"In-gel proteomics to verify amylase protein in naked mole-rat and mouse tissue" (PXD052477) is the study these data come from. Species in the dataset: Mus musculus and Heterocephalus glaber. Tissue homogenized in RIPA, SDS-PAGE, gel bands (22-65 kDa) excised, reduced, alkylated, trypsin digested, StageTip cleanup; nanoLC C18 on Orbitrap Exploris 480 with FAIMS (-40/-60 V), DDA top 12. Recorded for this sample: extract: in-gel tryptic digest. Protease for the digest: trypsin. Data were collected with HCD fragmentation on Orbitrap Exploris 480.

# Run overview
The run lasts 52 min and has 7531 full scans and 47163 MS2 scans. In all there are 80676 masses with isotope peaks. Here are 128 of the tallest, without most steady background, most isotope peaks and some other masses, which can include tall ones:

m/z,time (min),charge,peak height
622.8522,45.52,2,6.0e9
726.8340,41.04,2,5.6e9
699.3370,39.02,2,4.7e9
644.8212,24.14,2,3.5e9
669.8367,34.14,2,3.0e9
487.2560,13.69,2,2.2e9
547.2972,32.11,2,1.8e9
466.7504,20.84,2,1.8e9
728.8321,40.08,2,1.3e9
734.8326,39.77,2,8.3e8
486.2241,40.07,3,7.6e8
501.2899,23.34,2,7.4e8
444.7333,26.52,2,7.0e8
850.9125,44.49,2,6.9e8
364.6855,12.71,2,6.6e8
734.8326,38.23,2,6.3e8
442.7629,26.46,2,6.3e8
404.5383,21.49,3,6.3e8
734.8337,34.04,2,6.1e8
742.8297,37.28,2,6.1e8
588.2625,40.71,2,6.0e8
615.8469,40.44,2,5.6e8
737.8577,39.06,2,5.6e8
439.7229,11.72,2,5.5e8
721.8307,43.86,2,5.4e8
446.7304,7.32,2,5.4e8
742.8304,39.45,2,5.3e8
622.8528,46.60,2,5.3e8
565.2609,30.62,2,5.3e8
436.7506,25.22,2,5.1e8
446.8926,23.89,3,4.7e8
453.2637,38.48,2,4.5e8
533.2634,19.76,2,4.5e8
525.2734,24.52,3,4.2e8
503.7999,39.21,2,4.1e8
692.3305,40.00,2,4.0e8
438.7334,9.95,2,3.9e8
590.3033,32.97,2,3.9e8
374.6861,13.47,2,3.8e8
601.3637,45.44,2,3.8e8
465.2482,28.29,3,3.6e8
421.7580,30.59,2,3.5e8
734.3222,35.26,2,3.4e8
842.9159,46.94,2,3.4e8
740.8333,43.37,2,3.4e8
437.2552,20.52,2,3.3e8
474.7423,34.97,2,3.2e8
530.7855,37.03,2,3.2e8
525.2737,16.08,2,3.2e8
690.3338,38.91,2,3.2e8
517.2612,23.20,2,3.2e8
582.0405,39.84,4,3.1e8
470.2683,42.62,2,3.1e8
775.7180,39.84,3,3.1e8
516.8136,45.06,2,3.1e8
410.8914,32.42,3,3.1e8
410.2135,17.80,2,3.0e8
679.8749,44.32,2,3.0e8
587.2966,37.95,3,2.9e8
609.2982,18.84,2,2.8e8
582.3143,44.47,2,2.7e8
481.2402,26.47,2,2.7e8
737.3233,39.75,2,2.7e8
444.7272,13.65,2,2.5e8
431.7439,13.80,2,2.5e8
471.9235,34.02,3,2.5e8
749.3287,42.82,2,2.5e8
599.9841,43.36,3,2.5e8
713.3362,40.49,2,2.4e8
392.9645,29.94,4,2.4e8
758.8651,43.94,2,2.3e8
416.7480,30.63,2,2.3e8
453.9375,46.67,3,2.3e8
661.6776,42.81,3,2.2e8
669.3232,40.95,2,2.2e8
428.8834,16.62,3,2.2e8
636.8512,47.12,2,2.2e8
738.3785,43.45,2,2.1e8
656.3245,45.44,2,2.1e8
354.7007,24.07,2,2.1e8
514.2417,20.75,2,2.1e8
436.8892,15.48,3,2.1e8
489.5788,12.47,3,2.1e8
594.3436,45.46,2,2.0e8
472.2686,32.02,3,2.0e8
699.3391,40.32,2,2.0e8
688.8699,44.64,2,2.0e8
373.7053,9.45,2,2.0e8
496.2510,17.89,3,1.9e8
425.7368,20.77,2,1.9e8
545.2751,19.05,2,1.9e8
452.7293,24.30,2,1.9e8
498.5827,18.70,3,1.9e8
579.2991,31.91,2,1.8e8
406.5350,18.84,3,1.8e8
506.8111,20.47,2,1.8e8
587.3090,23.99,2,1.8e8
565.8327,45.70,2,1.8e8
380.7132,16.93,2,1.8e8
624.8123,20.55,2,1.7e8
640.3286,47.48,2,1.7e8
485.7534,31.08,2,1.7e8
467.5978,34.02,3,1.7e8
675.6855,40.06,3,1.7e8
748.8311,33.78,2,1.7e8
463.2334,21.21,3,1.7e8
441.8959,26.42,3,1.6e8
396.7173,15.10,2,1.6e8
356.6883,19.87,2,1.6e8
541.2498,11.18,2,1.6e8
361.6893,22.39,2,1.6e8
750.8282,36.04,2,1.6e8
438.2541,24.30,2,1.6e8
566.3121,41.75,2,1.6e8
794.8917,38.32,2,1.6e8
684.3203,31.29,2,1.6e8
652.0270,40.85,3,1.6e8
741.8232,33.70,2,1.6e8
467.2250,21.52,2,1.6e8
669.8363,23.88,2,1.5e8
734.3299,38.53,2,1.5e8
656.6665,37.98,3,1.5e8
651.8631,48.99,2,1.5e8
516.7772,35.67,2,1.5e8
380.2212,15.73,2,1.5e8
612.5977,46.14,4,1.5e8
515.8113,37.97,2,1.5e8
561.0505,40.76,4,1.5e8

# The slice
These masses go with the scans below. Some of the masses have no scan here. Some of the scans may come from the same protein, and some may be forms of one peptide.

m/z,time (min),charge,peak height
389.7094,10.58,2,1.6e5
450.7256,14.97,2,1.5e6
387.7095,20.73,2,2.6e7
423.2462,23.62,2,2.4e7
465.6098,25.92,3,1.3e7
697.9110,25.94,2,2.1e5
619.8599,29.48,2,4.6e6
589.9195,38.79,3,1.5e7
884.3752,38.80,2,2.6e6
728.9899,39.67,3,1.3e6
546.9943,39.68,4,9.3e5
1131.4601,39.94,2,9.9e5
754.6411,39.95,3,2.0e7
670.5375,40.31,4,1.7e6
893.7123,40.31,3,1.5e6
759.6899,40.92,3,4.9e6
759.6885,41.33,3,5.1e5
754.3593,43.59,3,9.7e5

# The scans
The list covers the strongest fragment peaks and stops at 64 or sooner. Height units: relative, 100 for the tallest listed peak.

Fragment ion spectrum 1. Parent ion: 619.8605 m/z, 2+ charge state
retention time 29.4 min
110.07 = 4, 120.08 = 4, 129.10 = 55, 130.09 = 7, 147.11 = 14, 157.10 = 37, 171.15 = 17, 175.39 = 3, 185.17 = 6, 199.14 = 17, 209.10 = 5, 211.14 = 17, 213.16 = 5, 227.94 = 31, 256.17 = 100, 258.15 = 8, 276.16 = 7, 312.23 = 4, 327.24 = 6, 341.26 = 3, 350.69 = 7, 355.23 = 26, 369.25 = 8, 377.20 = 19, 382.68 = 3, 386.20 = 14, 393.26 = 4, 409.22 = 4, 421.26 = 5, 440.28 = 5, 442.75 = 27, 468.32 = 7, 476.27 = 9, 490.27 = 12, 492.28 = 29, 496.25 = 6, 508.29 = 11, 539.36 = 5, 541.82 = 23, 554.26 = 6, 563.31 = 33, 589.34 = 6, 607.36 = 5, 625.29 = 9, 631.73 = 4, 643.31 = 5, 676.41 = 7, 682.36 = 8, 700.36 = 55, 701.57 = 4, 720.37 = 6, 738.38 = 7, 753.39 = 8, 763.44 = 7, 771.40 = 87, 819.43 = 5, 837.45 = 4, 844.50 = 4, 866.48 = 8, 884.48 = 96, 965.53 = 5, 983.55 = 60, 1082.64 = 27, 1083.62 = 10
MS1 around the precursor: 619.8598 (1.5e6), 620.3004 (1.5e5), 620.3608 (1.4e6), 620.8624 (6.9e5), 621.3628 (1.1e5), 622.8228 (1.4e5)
Fragment annotation:
* 147.11 = y1+ +K
* 276.16 = y2+ +E
* 377.20 = y3+ +T
* 476.27 = y4+ +V
* 563.31 = y5+ +S
* 700.36 = y6+ +H
* 350.69 = y6++
* 771.40 = y7+ +A
* 386.20 = y7++
* 884.48 = y8+ +L
* 442.75 = y8++
* 983.55 = y9+ +V
* 492.28 = y9++
* 541.82 = y10++ +V
* 157.10 = b2+ +GV
* 256.17 = b3+ +V
* 355.23 = b4+ +V
* 468.32 = b5+ +L
* 676.41 = b7+ +AH
* 130.09 = y1-NH3+
* 258.15 = y2-H2O+
* 682.36 = y6-H2O+
* 753.39 = y7-H2O+
* 866.48 = y8-H2O+
* 129.10 = a2+
* 327.24 = a4+
* 171.15 = internal VV-CO
* 185.17 = internal VL-CO
* 199.14 = internal VV
* 209.10 = internal AH
* 213.16 = internal VL
* 312.23 = internal VVL
* 409.22 = internal LAHS
* 421.26 = internal VLAH
* 110.07 = imm H
Proposed peptides:
1. GVVVLAHSVTEK, probability 99%
From: Aldo-keto reductase family 1 member C1 homolog isoform X1 (LOC101719086, A0AAX6PTS7, Heterocephalus glaber)

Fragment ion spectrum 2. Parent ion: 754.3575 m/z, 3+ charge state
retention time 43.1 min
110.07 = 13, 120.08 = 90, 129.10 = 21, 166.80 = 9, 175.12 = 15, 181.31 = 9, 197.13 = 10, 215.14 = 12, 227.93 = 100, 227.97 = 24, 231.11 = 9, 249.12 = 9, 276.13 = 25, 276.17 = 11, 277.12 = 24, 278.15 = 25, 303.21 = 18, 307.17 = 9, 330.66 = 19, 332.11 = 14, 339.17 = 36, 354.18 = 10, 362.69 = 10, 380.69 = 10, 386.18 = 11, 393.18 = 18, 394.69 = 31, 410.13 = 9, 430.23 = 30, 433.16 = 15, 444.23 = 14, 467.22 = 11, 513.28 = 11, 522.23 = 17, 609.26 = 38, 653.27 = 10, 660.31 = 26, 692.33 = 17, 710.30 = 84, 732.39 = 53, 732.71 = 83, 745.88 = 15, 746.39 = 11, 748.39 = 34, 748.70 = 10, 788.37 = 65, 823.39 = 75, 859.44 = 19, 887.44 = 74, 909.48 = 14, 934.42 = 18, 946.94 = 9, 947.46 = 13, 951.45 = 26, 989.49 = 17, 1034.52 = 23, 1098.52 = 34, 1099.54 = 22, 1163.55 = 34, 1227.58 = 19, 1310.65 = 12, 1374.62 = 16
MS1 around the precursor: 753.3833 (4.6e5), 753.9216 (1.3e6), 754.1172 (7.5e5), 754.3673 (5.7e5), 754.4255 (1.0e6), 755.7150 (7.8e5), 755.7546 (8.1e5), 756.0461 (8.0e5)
Fragment annotation:
* 278.15 = y2+ +MK
* 393.18 = y3+ +D
* 522.23 = y4+ +E
* 609.26 = y5+ +S
* 710.30 = y6+ +T
* 823.39 = y7+ +L
* 951.45 = y8+ +Q
* 1098.52 = y9+ +F
* 1374.62 = y11+ +FE
* 513.28 = b4+
* 660.31 = b5+ +M[Oxidation]
* 330.66 = b5++
* 788.37 = b6+ +Q
* 394.69 = b6++
* 887.44 = b7+ +V
* 444.23 = b7++
* 1034.52 = b8+ +F
* 1163.55 = b9+ +E
* 129.10 = y1-H2O+
* 934.42 = y8-NH3+
* 467.22 = y8-H2O++
* 386.18 = b6-NH3++
* 197.13 = internal LT-H2O
* 215.14 = internal LT
* 249.12 = internal FE-CO
* 276.13 = internal FQ
* 277.12 = internal FE
* 332.11 = internal SED
* 433.16 = internal TSED
* 120.08 = imm F
Proposed peptides:
1. IRENM[Oxidation]QVFEFQLTSEDMK, probability 99%
From: Aldo-keto reductase family 1 member C1 homolog isoform X1 (LOC101719086, A0AAX6PTS7, Heterocephalus glaber)

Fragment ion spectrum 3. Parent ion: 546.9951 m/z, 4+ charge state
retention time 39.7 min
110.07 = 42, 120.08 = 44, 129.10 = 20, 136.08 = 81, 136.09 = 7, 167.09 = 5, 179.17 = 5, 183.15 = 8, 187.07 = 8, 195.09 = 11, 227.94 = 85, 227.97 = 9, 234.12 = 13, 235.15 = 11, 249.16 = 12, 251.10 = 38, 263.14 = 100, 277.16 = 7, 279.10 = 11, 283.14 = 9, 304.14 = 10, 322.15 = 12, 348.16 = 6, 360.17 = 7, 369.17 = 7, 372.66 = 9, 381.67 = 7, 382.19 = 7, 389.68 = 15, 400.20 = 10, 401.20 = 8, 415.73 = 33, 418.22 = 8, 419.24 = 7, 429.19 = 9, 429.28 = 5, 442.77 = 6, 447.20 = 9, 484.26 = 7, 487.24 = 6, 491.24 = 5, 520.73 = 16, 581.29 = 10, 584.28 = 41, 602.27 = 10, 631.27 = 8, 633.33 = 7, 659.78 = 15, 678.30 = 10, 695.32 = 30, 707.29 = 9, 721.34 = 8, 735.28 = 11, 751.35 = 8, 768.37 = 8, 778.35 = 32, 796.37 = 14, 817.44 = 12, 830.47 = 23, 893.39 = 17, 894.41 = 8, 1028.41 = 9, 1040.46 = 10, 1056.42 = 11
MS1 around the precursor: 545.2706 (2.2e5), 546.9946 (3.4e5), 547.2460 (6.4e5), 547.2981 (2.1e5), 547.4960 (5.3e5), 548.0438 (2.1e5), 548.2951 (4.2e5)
Fragment annotation:
* 263.14 = y2+ +PF
* 400.20 = y3+ +H
* 487.24 = y4+ +S
* 584.28 = y5+ +P
* 721.34 = y6+ +H
* 778.35 = y7+ +G
* 389.68 = y7++
* 893.39 = y8+ +D
* 447.20 = y8++
* 1040.46 = y9+ +F
* 520.73 = y9++
* 602.27 = y10++ +Y
* 659.78 = y11++ +D
* 418.22 = b3+ +NFR
* 581.29 = b4+ +Y
* 695.32 = b5+ +N
* 348.16 = b5++
* 796.37 = b6+ +T
* 382.19 = y3-H2O+
* 401.20 = b3-NH3+
* 678.30 = b5-NH3+
* 234.12 = a2+
* 768.37 = a6+
* 167.09 = internal GH-CO
* 187.07 = internal AD
* 195.09 = internal GH
* 251.10 = internal DY-CO
* 279.10 = internal DY
* 304.14 = internal HPS-H2O
* 322.15 = internal HPS
* 110.07 = imm H
* 120.08 = imm F
* 136.08 = imm Y
Proposed peptides:
1. NFRYNTADYFDGHPSHPF, probability 99%
From: Aldo-keto reductase family 1 member C1 homolog isoform X1 (LOC101719086, A0AAX6PTS7, Heterocephalus glaber)

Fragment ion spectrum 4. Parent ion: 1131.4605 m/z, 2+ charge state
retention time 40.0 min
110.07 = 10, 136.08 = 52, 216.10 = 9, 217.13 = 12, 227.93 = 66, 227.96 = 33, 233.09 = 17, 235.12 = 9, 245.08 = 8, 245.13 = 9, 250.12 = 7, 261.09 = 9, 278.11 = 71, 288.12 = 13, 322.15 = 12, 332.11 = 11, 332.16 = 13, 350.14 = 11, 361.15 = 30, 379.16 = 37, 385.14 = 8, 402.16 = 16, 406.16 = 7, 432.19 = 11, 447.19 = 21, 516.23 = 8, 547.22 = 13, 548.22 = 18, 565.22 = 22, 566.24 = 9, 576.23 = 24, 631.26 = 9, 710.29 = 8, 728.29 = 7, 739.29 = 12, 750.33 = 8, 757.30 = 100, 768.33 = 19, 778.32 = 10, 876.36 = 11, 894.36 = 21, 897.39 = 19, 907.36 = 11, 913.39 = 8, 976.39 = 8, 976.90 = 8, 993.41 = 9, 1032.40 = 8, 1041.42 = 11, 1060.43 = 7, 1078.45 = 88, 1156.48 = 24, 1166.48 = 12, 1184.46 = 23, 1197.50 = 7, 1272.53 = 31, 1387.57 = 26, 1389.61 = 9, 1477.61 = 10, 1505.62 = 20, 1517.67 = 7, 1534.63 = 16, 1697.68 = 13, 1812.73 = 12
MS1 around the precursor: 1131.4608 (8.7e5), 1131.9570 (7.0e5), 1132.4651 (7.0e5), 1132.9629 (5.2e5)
Fragment annotation:
* 757.30 = y6+
* 894.36 = y7+ +H
* 1078.45 = y9+ +PS
* 1272.53 = y11+ +GH
* 1387.57 = y12+ +D
* 1534.63 = y13+ +F
* 1697.68 = y14+ +Y
* 1812.73 = y15+ +D
* 278.11 = b2+ +YN
* 379.16 = b3+ +T
* 565.22 = b5+ +AD
* 728.29 = b6+ +Y
* 1184.46 = b10+
* 1505.62 = b13+ +PSH
* 976.39 = b17++
* 739.29 = y6-H2O+
* 876.36 = y7-H2O+
* 1060.43 = y9-H2O+
* 1197.50 = y10-H2O+
* 1041.42 = y18-NH3++
* 261.09 = b2-NH3+
* 361.15 = b3-H2O+
* 432.19 = b4-H2O+
* 547.22 = b5-H2O+
* 710.29 = b6-H2O+
* 1032.40 = b18-NH3++
* 250.12 = a2+
* 1156.48 = a10+
* 1477.61 = a13+
* 216.10 = internal NT
* 217.13 = internal PF-CO
* 235.12 = internal HP
* 245.08 = internal DE
* 245.13 = internal PF
* 288.12 = internal TAD
* 322.15 = internal HPS
* 332.16 = internal PFS
* 350.14 = internal ADY
* 402.16 = internal NTAD
* 447.19 = internal PFSD
* 576.23 = internal PFSDE
* 110.07 = imm H
* 136.08 = imm Y
Proposed peptides:
1. YNTADYFDGHPSHPFSDEY, probability 99%
From: Aldo-keto reductase family 1 member C1 homolog isoform X1 (LOC101719086, A0AAX6PTS7, Heterocephalus glaber)

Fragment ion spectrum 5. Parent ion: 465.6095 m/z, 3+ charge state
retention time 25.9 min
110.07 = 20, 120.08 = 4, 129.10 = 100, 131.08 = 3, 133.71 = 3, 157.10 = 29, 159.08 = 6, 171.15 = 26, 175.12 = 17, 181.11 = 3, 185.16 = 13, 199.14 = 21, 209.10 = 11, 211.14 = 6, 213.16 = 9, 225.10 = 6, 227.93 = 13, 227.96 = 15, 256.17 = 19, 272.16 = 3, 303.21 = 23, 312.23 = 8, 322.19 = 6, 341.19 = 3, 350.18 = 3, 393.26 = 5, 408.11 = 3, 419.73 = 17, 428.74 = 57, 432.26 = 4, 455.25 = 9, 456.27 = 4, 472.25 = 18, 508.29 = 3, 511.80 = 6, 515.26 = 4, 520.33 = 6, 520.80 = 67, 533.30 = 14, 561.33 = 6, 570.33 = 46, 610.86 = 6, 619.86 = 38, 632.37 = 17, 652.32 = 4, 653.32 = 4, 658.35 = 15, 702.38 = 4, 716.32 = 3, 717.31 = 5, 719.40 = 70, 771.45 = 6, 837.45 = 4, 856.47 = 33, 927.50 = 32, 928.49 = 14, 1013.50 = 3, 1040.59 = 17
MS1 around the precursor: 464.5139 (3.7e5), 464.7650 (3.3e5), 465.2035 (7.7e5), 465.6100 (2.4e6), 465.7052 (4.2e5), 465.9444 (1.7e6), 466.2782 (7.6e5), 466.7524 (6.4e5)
Relative to scan 1, the neutral mass is about 156.10 Da heavier. Recurring here: that scan's b2+ and b3+. Moved by the same mass: scan 1's y1+ to 303.21 (y2+ here), y2+ to 432.26 (y3+ here), y3+ to 533.30 (y4+ here), y4+ to 632.37 (y5+ here), y5+ to 719.40 (y6+ here).
Fragment annotation:
* 175.12 = y1+ +R
* 303.21 = y2+ +K
* 432.26 = y3+ +E
* 533.30 = y4+ +T
* 632.37 = y5+ +V
* 719.40 = y6+ +S
* 856.47 = y7+ +H
* 428.74 = y7++
* 927.50 = y8+ +A
* 1040.59 = y9+ +L
* 520.80 = y9++
* 570.33 = y10++ +V
* 619.86 = y11++ +V
* 157.10 = b2+ +GV
* 256.17 = b3+ +V
* 610.86 = b12++
* 702.38 = y6-NH3+
* 419.73 = y7-H2O++
* 455.25 = y8-H2O++
* 511.80 = y9-H2O++
* 561.33 = y10-H2O++
* 129.10 = a2+
* 171.15 = internal VV-CO
* 181.11 = internal AH-CO
* 185.16 = internal VL-CO
* 199.14 = internal VV
* 209.10 = internal AH
* 213.16 = internal VL
* 225.10 = internal HS
* 312.23 = internal VVL
* 322.19 = internal LAH
* 110.07 = imm H
Proposed peptides:
1. GVVVLAHSVTEKR, probability 99%
From: Aldo-keto reductase family 1 member C1 homolog isoform X1 (LOC101719086, A0AAX6PTS7, Heterocephalus glaber)

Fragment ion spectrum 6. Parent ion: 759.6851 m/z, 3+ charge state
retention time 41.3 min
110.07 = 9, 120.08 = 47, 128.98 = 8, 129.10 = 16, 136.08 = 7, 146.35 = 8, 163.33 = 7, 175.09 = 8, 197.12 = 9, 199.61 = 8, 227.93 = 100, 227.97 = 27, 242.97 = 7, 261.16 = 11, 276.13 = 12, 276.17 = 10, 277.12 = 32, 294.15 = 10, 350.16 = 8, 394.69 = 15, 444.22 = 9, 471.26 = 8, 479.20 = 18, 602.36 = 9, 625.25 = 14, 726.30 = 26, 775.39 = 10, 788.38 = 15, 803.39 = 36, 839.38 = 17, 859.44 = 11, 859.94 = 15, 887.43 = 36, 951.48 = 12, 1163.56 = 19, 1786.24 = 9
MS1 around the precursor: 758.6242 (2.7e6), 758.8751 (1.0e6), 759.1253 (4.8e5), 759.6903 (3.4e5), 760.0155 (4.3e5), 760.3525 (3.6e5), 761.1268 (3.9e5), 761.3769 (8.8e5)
Relative to scan 2, this peptide measures about 15.98 Da heavier. The peaks in common include scan 2's b6+, b6++, b7+, b7++ and b9+. Moved by the same mass: that scan's y2+ to 294.15, y5+ to 625.25, y6+ to 726.30, y7+ to 839.38.
Fragment annotation:
* 294.15 = y2+ +M[Oxidation]K
* 625.25 = y5+ +SED
* 726.30 = y6+ +T
* 839.38 = y7+ +L
* 788.38 = b6+
* 394.69 = b6++
* 887.43 = b7+ +V
* 444.22 = b7++
* 1163.56 = b9+ +FE
* 129.10 = y1-H2O+
* 276.13 = y2-H2O+
* 277.12 = y2-NH3+
* 859.44 = a7+
* 120.08 = imm F
Proposed peptides:
1. IRENM[Oxidation]QVFEFQLTSEDM[Oxidation]K, probability 90%
From: Aldo-keto reductase family 1 member C1 homolog isoform X1 (LOC101719086, A0AAX6PTS7, Heterocephalus glaber)

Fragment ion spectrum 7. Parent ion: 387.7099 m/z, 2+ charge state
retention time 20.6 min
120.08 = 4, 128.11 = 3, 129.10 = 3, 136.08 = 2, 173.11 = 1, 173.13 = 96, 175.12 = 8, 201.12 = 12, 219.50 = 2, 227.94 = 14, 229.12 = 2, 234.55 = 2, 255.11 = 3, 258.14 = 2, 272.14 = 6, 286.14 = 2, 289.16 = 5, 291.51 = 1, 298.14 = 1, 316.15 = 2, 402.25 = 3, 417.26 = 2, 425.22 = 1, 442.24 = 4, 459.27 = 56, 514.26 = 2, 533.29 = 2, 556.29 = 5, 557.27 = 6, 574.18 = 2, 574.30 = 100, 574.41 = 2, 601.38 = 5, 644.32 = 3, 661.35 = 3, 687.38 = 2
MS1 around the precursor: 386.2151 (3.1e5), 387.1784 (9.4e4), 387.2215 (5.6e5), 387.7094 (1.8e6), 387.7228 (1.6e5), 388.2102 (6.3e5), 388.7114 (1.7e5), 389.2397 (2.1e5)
Fragment annotation:
* 175.12 = y1+ +R
* 289.16 = y2+ +N
* 402.25 = y3+ +L
* 459.27 = y4+ +G
* 574.30 = y5+ +D
* 687.38 = y6+ +L
* 201.12 = b2+ +SL
* 316.15 = b3+ +D
* 272.14 = y2-NH3+
* 442.24 = y4-NH3+
* 556.29 = y5-H2O+
* 557.27 = y5-NH3+
* 298.14 = b3-H2O+
* 173.13 = a2+
* 286.14 = internal LDG
Proposed peptides:
1. SLDGLNR, probability 50%
2. SIDGINR, probability 50%
From: Aldo-keto reductase family 1 member C1 homolog isoform X1 (LOC101719086, A0AAX6PTS7, Heterocephalus glaber)

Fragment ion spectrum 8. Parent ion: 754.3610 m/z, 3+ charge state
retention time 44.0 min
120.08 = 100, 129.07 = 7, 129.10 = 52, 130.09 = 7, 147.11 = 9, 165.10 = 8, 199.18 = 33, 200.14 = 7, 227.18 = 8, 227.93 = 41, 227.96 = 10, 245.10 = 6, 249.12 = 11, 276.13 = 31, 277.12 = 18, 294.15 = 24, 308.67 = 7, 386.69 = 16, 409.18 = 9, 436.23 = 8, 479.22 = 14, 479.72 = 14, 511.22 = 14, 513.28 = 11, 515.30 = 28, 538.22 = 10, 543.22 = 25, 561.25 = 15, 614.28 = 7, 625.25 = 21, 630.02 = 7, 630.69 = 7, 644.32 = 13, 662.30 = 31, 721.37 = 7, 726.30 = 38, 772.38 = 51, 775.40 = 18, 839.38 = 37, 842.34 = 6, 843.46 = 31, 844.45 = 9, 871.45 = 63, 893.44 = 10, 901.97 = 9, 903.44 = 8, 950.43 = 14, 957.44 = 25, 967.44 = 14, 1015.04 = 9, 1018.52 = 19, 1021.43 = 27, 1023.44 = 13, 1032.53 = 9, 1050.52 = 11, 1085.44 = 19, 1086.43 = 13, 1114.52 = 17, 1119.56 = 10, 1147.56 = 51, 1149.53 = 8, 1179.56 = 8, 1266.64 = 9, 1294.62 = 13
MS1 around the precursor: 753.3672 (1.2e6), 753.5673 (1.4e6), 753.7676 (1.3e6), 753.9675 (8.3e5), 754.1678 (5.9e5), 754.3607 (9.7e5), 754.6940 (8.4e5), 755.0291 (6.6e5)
Against scan 6, this peptide measures about 15.97 Da lighter. Recurring here: scan 6's y2+, y5+, y6+ and y7+. Shifted by that mass, divided by the ion's charge: scan 6's b6++ to 386.69, b7+ to 871.45, b7++ to 436.23.
Fragment annotation:
* 147.11 = y1+ +K
* 294.15 = y2+ +M[Oxidation]
* 409.18 = y3+ +D
* 538.22 = y4+ +E
* 625.25 = y5+ +S
* 726.30 = y6+ +T
* 839.38 = y7+ +L
* 967.44 = y8+ +Q
* 513.28 = b4+
* 644.32 = b5+ +M
* 772.38 = b6+ +Q
* 386.69 = b6++
* 871.45 = b7+ +V
* 436.23 = b7++
* 1018.52 = b8+ +F
* 1147.56 = b9+ +E
* 1294.62 = b10+ +F
* 129.10 = y1-H2O+
* 130.09 = y1-NH3+
* 277.12 = y2-NH3+
* 561.25 = y5-CH4SO+
* 662.30 = y6-CH4SO+
* 1179.56 = y10-CH4SO+
* 1119.56 = a9+
* 1266.64 = a10+
* 276.13 = internal FQ
* 120.08 = imm F
Proposed peptides:
1. IRENMQVFEFQLTSEDM[Oxidation]K, probability 99%
From: Aldo-keto reductase family 1 member C1 homolog isoform X1 (LOC101719086, A0AAX6PTS7, Heterocephalus glaber)

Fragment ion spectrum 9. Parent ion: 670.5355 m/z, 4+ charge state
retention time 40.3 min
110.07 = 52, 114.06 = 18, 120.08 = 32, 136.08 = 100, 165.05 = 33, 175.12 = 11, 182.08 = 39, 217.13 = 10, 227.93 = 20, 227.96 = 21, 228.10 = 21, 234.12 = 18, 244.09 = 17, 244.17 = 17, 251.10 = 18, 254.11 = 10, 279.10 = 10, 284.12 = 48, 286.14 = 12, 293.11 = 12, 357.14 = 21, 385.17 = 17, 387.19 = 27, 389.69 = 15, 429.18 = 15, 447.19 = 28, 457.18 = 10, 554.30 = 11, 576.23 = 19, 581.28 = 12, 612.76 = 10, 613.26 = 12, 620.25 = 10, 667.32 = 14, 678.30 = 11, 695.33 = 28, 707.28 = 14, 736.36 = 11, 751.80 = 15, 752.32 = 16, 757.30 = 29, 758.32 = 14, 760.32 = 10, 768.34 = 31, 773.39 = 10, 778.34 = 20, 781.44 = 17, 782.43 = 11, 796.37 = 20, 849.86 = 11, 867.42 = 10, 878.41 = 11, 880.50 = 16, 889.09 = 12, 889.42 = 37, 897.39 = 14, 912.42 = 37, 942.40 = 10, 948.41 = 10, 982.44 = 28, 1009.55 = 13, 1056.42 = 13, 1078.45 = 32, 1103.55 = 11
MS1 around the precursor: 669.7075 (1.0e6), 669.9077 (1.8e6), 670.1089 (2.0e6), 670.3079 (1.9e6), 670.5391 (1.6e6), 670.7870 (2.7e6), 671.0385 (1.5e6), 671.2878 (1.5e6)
Relative to scan 4, this peptide measures about 417.21 Da heavier. Recurring here: that scan's y6+ and y9+. Moved by the same mass: that scan's b2+ to 695.33 (b5+ here), b3+ to 796.37 (b6+ here), b5+ to 982.44 (b8+ here).
Fragment annotation:
* 182.08 = y1+ +Y
* 757.30 = y6+
* 1078.45 = y9+ +PSH
* 581.28 = b4+
* 695.33 = b5+ +N
* 796.37 = b6+ +T
* 867.42 = b7+ +A
* 982.44 = b8+ +D
* 849.86 = b14++
* 293.11 = y2-H2O+
* 678.30 = b5-NH3+
* 389.69 = b6-H2O++
* 234.12 = a2+
* 447.19 = internal PFSD
* 457.18 = internal FDGH
* 576.23 = internal PFSDE
* 110.07 = imm H
* 120.08 = imm F
* 136.08 = imm Y
Proposed peptides:
1. NFRYNTADYFDGHPSHPFSDEY, probability 90%
From: Aldo-keto reductase family 1 member C1 homolog isoform X1 (LOC101719086, A0AAX6PTS7, Heterocephalus glaber)

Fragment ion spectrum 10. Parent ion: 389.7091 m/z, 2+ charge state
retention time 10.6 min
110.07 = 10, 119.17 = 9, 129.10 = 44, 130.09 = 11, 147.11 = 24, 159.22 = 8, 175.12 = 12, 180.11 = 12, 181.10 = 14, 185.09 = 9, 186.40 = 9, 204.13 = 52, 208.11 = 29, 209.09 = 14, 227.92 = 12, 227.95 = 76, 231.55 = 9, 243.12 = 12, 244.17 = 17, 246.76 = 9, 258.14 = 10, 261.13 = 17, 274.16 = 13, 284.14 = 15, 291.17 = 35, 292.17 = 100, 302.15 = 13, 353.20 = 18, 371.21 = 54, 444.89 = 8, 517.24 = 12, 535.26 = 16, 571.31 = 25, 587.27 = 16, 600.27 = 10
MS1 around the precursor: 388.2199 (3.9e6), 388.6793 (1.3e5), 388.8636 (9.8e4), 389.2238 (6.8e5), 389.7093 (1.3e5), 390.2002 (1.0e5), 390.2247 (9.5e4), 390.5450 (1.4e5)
Fragment annotation: none made
Proposed peptides: unidentified

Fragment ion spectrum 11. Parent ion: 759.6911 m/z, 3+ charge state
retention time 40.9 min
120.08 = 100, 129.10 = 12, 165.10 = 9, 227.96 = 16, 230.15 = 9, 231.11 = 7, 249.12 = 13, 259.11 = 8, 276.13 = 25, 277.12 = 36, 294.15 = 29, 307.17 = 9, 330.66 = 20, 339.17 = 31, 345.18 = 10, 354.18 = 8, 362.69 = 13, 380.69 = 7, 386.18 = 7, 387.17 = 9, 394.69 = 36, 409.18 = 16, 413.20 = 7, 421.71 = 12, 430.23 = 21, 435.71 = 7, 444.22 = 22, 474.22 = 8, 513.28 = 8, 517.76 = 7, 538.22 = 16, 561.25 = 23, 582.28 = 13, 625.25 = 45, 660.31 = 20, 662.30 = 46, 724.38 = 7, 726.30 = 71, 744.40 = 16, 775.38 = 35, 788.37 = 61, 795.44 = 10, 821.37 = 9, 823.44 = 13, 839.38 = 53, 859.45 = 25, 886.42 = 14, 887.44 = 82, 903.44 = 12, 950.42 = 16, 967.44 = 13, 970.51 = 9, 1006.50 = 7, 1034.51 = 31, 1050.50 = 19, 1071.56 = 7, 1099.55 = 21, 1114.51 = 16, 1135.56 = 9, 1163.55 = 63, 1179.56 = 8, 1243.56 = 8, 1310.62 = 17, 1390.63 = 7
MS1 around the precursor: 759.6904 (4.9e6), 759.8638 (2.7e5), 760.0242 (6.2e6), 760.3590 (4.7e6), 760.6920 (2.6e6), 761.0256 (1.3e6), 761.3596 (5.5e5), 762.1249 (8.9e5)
Same precursor as scan 6 and at about the same time. Recurring here: scan 6's b6++, b7+, b7++, b9+, y2+, y5+, y6+ and y7+.
Fragment annotation:
* 294.15 = y2+ +M[Oxidation]K
* 409.18 = y3+ +D
* 538.22 = y4+ +E
* 625.25 = y5+ +S
* 726.30 = y6+ +T
* 839.38 = y7+ +L
* 967.44 = y8+ +Q
* 1114.51 = y9+ +F
* 1243.56 = y10+ +E
* 1390.63 = y11+ +F
* 513.28 = b4+
* 660.31 = b5+ +M[Oxidation]
* 330.66 = b5++
* 788.37 = b6+ +Q
* 394.69 = b6++
* 887.44 = b7+ +V
* 444.22 = b7++
* 1034.51 = b8+ +F
* 517.76 = b8++
* 1163.55 = b9+ +E
* 582.28 = b9++
* 1310.62 = b10+ +F
* 129.10 = y1-H2O+
* 230.15 = y2-CH4SO+
* 345.18 = y3-CH4SO+
* 561.25 = y5-CH4SO+
* 662.30 = y6-CH4SO+
* 775.38 = y7-CH4SO+
* 821.37 = y7-H2O+
* 903.44 = y8-CH4SO+
* 950.42 = y8-NH3+
* 1050.50 = y9-CH4SO+
* 724.38 = b6-CH4SO+
* 386.18 = b6-NH3++
* 823.44 = b7-CH4SO+
* 435.71 = b7-NH3++
* 970.51 = b8-CH4SO+
* 1099.55 = b9-CH4SO+
* 859.45 = a7+
* 1135.56 = a9+
* 249.12 = internal FE-CO
* 259.11 = internal FE-H2O
* 276.13 = internal FQ
* 277.12 = internal FE
* 430.23 = internal QLTS
* 120.08 = imm F
Proposed peptides:
1. IRENM[Oxidation]QVFEFQLTSEDM[Oxidation]K, probability 99%
From: Aldo-keto reductase family 1 member C1 homolog isoform X1 (LOC101719086, A0AAX6PTS7, Heterocephalus glaber)

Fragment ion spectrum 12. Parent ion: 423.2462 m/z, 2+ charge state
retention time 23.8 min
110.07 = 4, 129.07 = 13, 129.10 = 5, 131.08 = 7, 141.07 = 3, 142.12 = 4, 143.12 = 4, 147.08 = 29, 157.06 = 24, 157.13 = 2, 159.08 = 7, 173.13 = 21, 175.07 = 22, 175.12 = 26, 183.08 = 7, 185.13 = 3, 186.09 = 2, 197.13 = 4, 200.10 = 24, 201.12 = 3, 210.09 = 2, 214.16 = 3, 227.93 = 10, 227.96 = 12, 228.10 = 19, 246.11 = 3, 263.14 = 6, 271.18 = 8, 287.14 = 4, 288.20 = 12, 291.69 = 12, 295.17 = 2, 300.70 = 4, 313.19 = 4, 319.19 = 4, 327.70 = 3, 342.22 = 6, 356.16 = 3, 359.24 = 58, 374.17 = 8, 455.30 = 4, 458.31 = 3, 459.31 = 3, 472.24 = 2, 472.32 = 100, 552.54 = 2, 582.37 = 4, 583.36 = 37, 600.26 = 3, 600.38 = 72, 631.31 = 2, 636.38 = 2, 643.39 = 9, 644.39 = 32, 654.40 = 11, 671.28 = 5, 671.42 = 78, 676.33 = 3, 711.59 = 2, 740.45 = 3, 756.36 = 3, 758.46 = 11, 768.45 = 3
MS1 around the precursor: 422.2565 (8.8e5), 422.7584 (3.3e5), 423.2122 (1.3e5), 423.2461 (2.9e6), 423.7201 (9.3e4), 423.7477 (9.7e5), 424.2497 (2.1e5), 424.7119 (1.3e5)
Fragment annotation:
* 175.12 = y1+ +R
* 288.20 = y2+ +L
* 359.24 = y3+ +A
* 472.32 = y4+ +I
* 600.38 = y5+ +Q
* 300.70 = y5++
* 671.42 = y6+ +A
* 758.46 = y7+ +S
* 175.07 = b2+ +SS
* 246.11 = b3+ +A
* 374.17 = b4+ +Q
* 271.18 = y2-NH3+
* 342.22 = y3-NH3+
* 455.30 = y4-NH3+
* 583.36 = y5-NH3+
* 654.40 = y6-NH3+
* 327.70 = y6-NH3++
* 740.45 = y7-H2O+
* 157.06 = b2-H2O+
* 228.10 = b3-H2O+
* 356.16 = b4-H2O+
* 147.08 = a2+
* 131.08 = internal SA-CO
* 141.07 = internal SA-H2O
* 157.13 = internal IA-CO
* 159.08 = internal SA
* 185.13 = internal IA
* 200.10 = internal AQ
* 287.14 = internal SAQ
* 313.19 = internal AQI
Proposed peptides:
1. SSAQIALR, probability 99%
From: Aldo-keto reductase family 1 member C1 homolog isoform X1 (LOC101719086, A0AAX6PTS7, Heterocephalus glaber)

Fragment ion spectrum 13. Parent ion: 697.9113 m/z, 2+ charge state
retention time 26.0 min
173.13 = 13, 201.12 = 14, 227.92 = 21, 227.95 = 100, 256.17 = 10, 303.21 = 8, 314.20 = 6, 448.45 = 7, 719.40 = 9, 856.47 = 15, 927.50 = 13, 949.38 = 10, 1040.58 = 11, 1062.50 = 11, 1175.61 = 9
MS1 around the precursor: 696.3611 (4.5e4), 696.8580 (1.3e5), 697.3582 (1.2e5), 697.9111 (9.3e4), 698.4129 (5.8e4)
The same neutral mass as scan 5, in a different charge state and at about the same time. Shared peaks include scan 5's b3+, y2+, y6+, y7+, y8+ and y9+.
Fragment annotation:
* 303.21 = y2+ +KR
* 719.40 = y6+
* 856.47 = y7+ +H
* 927.50 = y8+ +A
* 1040.58 = y9+ +L
* 256.17 = b3+ +GVV
Proposed peptides:
1. GVVVLAHSVTEKR, probability 99%
From: Aldo-keto reductase family 1 member C1 homolog isoform X1 (LOC101719086, A0AAX6PTS7, Heterocephalus glaber)

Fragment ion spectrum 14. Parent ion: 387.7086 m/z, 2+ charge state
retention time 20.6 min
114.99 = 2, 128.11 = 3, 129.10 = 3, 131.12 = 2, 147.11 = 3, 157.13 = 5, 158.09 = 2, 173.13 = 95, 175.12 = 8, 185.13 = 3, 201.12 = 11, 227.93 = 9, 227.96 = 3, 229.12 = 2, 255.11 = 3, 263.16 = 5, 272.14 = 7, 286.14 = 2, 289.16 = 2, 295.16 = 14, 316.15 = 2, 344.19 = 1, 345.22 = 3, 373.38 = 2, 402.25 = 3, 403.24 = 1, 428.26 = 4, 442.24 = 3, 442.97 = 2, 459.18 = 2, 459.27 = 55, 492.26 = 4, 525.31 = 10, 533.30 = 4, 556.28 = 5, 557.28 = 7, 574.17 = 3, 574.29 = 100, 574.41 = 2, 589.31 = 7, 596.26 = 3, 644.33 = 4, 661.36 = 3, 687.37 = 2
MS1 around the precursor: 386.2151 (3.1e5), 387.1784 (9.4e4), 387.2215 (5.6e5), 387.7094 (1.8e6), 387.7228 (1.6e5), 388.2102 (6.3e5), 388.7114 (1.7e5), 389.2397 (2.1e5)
Fragment annotation:
* 175.12 = y1+ +R
* 289.16 = y2+ +N
* 402.25 = y3+ +L
* 459.27 = y4+ +G
* 574.29 = y5+ +D
* 687.37 = y6+ +L
* 344.19 = y6++
* 201.12 = b2+ +SL
* 316.15 = b3+ +D
* 158.09 = y1-NH3+
* 272.14 = y2-NH3+
* 442.24 = y4-NH3+
* 556.28 = y5-H2O+
* 173.13 = a2+
* 229.12 = internal LD
* 286.14 = internal LDG
Proposed peptides:
1. SLDGLNR, probability 50%
2. SIDGINR, probability 50%
From: Aldo-keto reductase family 1 member C1 homolog isoform X1 (LOC101719086, A0AAX6PTS7, Heterocephalus glaber)

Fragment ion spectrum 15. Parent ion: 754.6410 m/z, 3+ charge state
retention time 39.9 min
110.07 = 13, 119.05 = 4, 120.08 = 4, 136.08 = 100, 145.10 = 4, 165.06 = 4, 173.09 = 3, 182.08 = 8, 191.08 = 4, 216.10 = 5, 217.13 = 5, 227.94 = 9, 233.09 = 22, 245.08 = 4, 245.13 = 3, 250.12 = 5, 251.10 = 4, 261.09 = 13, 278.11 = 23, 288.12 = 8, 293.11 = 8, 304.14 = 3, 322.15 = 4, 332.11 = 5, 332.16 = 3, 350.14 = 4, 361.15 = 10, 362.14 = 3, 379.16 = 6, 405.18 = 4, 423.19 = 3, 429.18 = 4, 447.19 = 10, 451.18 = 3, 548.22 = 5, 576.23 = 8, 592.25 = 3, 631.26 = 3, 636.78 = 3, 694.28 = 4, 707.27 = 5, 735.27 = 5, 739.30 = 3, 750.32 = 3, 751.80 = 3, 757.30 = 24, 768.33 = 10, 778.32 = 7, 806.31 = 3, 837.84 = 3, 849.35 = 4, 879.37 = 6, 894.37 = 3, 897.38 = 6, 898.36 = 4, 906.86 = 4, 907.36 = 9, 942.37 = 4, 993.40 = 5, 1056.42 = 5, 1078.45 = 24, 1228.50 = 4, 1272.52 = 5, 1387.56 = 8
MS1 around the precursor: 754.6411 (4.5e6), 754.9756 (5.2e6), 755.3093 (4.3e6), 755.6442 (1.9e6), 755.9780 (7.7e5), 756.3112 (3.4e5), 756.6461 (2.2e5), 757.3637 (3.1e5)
The same neutral mass as scan 4, in a different charge state and at about the same time. The peaks in common include scan 4's b2+, b3+, y6+, y7+, y9+, y11+ and y12+.
Fragment annotation:
* 182.08 = y1+ +Y
* 757.30 = y6+
* 894.37 = y7+ +H
* 1078.45 = y9+ +PS
* 1272.52 = y11+ +GH
* 636.78 = y11++
* 1387.56 = y12+ +D
* 694.28 = y12++
* 849.35 = y14++ +YF
* 906.86 = y15++ +D
* 942.37 = y16++ +A
* 278.11 = b2+ +YN
* 379.16 = b3+ +T
* 293.11 = y2-H2O+
* 739.30 = y6-H2O+
* 261.09 = b2-NH3+
* 361.15 = b3-H2O+
* 362.14 = b3-NH3+
* 250.12 = a2+
* 145.10 = internal TA-CO
* 173.09 = internal TA
* 216.10 = internal NT
* 217.13 = internal PF-CO
* 245.08 = internal DE
* 245.13 = internal PF
* 288.12 = internal TAD
* 304.14 = internal HPS-H2O
* 322.15 = internal HPS
* 332.11 = internal SDE
* 332.16 = internal PFS
* 350.14 = internal ADY
* 447.19 = internal PFSD
* 451.18 = internal TADY
* 576.23 = internal PFSDE
* 110.07 = imm H
* 120.08 = imm F
* 136.08 = imm Y
Proposed peptides:
1. YNTADYFDGHPSHPFSDEY, probability 99%
From: Aldo-keto reductase family 1 member C1 homolog isoform X1 (LOC101719086, A0AAX6PTS7, Heterocephalus glaber)

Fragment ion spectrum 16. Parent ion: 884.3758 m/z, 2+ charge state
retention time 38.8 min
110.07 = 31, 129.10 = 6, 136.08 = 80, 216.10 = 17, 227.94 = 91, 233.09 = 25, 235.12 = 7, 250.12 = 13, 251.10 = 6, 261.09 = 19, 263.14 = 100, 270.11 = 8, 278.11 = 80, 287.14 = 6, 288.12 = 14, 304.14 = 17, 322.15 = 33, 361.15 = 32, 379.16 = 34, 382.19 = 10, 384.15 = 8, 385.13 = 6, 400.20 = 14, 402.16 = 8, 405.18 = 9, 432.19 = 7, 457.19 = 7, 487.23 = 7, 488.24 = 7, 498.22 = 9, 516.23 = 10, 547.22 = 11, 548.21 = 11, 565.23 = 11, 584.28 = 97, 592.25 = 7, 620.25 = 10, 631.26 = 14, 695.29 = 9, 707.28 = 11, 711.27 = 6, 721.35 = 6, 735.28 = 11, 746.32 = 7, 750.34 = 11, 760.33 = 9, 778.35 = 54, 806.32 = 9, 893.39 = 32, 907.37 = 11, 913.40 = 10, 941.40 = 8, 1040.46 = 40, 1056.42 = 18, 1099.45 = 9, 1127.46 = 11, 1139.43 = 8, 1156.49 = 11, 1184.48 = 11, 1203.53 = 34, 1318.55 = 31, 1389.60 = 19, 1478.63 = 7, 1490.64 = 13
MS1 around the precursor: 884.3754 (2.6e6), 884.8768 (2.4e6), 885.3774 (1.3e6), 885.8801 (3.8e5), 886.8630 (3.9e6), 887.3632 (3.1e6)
Relative to scan 3, this peptide measures about 417.21 Da lighter. Shared peaks include that scan's y2+, y3+, y4+, y5+, y6+, y7+, y8+ and y9+. Shifted by that mass: scan 3's b6+ to 379.16 (b3+ here).
Fragment annotation:
* 263.14 = y2+ +PF
* 400.20 = y3+ +H
* 487.23 = y4+ +S
* 584.28 = y5+ +P
* 721.35 = y6+ +H
* 778.35 = y7+ +G
* 893.39 = y8+ +D
* 1040.46 = y9+ +F
* 1203.53 = y10+ +Y
* 1318.55 = y11+ +D
* 1389.60 = y12+ +A
* 695.29 = y12++
* 1490.64 = y13+ +T
* 278.11 = b2+ +YN
* 379.16 = b3+ +T
* 565.23 = b5+ +AD
* 1184.48 = b10+
* 382.19 = y3-H2O+
* 261.09 = b2-NH3+
* 361.15 = b3-H2O+
* 432.19 = b4-H2O+
* 547.22 = b5-H2O+
* 548.21 = b5-NH3+
* 711.27 = b6-NH3+
* 250.12 = a2+
* 216.10 = internal NT
* 235.12 = internal HP
* 270.11 = internal TAD-H2O
* 287.14 = internal NTA
* 288.12 = internal TAD
* 304.14 = internal HPS-H2O
* 322.15 = internal HPS
* 402.16 = internal NTAD
* 457.19 = internal FDGH
* 110.07 = imm H
* 136.08 = imm Y
Proposed peptides:
1. YNTADYFDGHPSHPF, probability 99%
From: Aldo-keto reductase family 1 member C1 homolog isoform X1 (LOC101719086, A0AAX6PTS7, Heterocephalus glaber)

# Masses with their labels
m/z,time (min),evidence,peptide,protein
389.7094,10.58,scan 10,unknown,-
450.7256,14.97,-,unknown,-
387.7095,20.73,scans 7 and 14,SLDGLNR (I or L uncertain),Aldo-keto reductase family 1 member C1 homolog isoform X1 (A0AAX6PTS7)
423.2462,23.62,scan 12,SSAQIALR,Aldo-keto reductase family 1 member C1 homolog isoform X1 (A0AAX6PTS7)
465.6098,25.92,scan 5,GVVVLAHSVTEKR,Aldo-keto reductase family 1 member C1 homolog isoform X1 (A0AAX6PTS7)
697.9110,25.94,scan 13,GVVVLAHSVTEKR,Aldo-keto reductase family 1 member C1 homolog isoform X1 (A0AAX6PTS7)
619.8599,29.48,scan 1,GVVVLAHSVTEK,Aldo-keto reductase family 1 member C1 homolog isoform X1 (A0AAX6PTS7)
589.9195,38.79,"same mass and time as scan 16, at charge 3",YNTADYFDGHPSHPF,Aldo-keto reductase family 1 member C1 homolog isoform X1 (A0AAX6PTS7)
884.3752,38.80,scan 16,YNTADYFDGHPSHPF,Aldo-keto reductase family 1 member C1 homolog isoform X1 (A0AAX6PTS7)
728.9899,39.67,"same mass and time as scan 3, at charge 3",NFRYNTADYFDGHPSHPF,Aldo-keto reductase family 1 member C1 homolog isoform X1 (A0AAX6PTS7)
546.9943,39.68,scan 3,NFRYNTADYFDGHPSHPF,Aldo-keto reductase family 1 member C1 homolog isoform X1 (A0AAX6PTS7)
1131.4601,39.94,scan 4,YNTADYFDGHPSHPFSDEY,Aldo-keto reductase family 1 member C1 homolog isoform X1 (A0AAX6PTS7)
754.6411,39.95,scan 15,YNTADYFDGHPSHPFSDEY,Aldo-keto reductase family 1 member C1 homolog isoform X1 (A0AAX6PTS7)
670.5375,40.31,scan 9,NFRYNTADYFDGHPSHPFSDEY,Aldo-keto reductase family 1 member C1 homolog isoform X1 (A0AAX6PTS7)
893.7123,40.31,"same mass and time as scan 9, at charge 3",NFRYNTADYFDGHPSHPFSDEY,Aldo-keto reductase family 1 member C1 homolog isoform X1 (A0AAX6PTS7)
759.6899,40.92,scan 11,IRENM[Oxidation]QVFEFQLTSEDM[Oxidation]K,Aldo-keto reductase family 1 member C1 homolog isoform X1 (A0AAX6PTS7)
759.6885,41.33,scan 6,IRENM[Oxidation]QVFEFQLTSEDM[Oxidation]K,Aldo-keto reductase family 1 member C1 homolog isoform X1 (A0AAX6PTS7)
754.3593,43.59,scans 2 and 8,IRENM[Oxidation]QVFEFQLTSEDMK,Aldo-keto reductase family 1 member C1 homolog isoform X1 (A0AAX6PTS7)

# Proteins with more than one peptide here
- Scans 1, 2, 3, 4, 5, 6, 7, 8, 9, 11, 12, 13, 14, 15 and 16: 9 peptides of Aldo-keto reductase family 1 member C1 homolog isoform X1 (LOC101719086, A0AAX6PTS7, Heterocephalus glaber). These scans cover residues 258-265 and 271-330 of its 330 residues.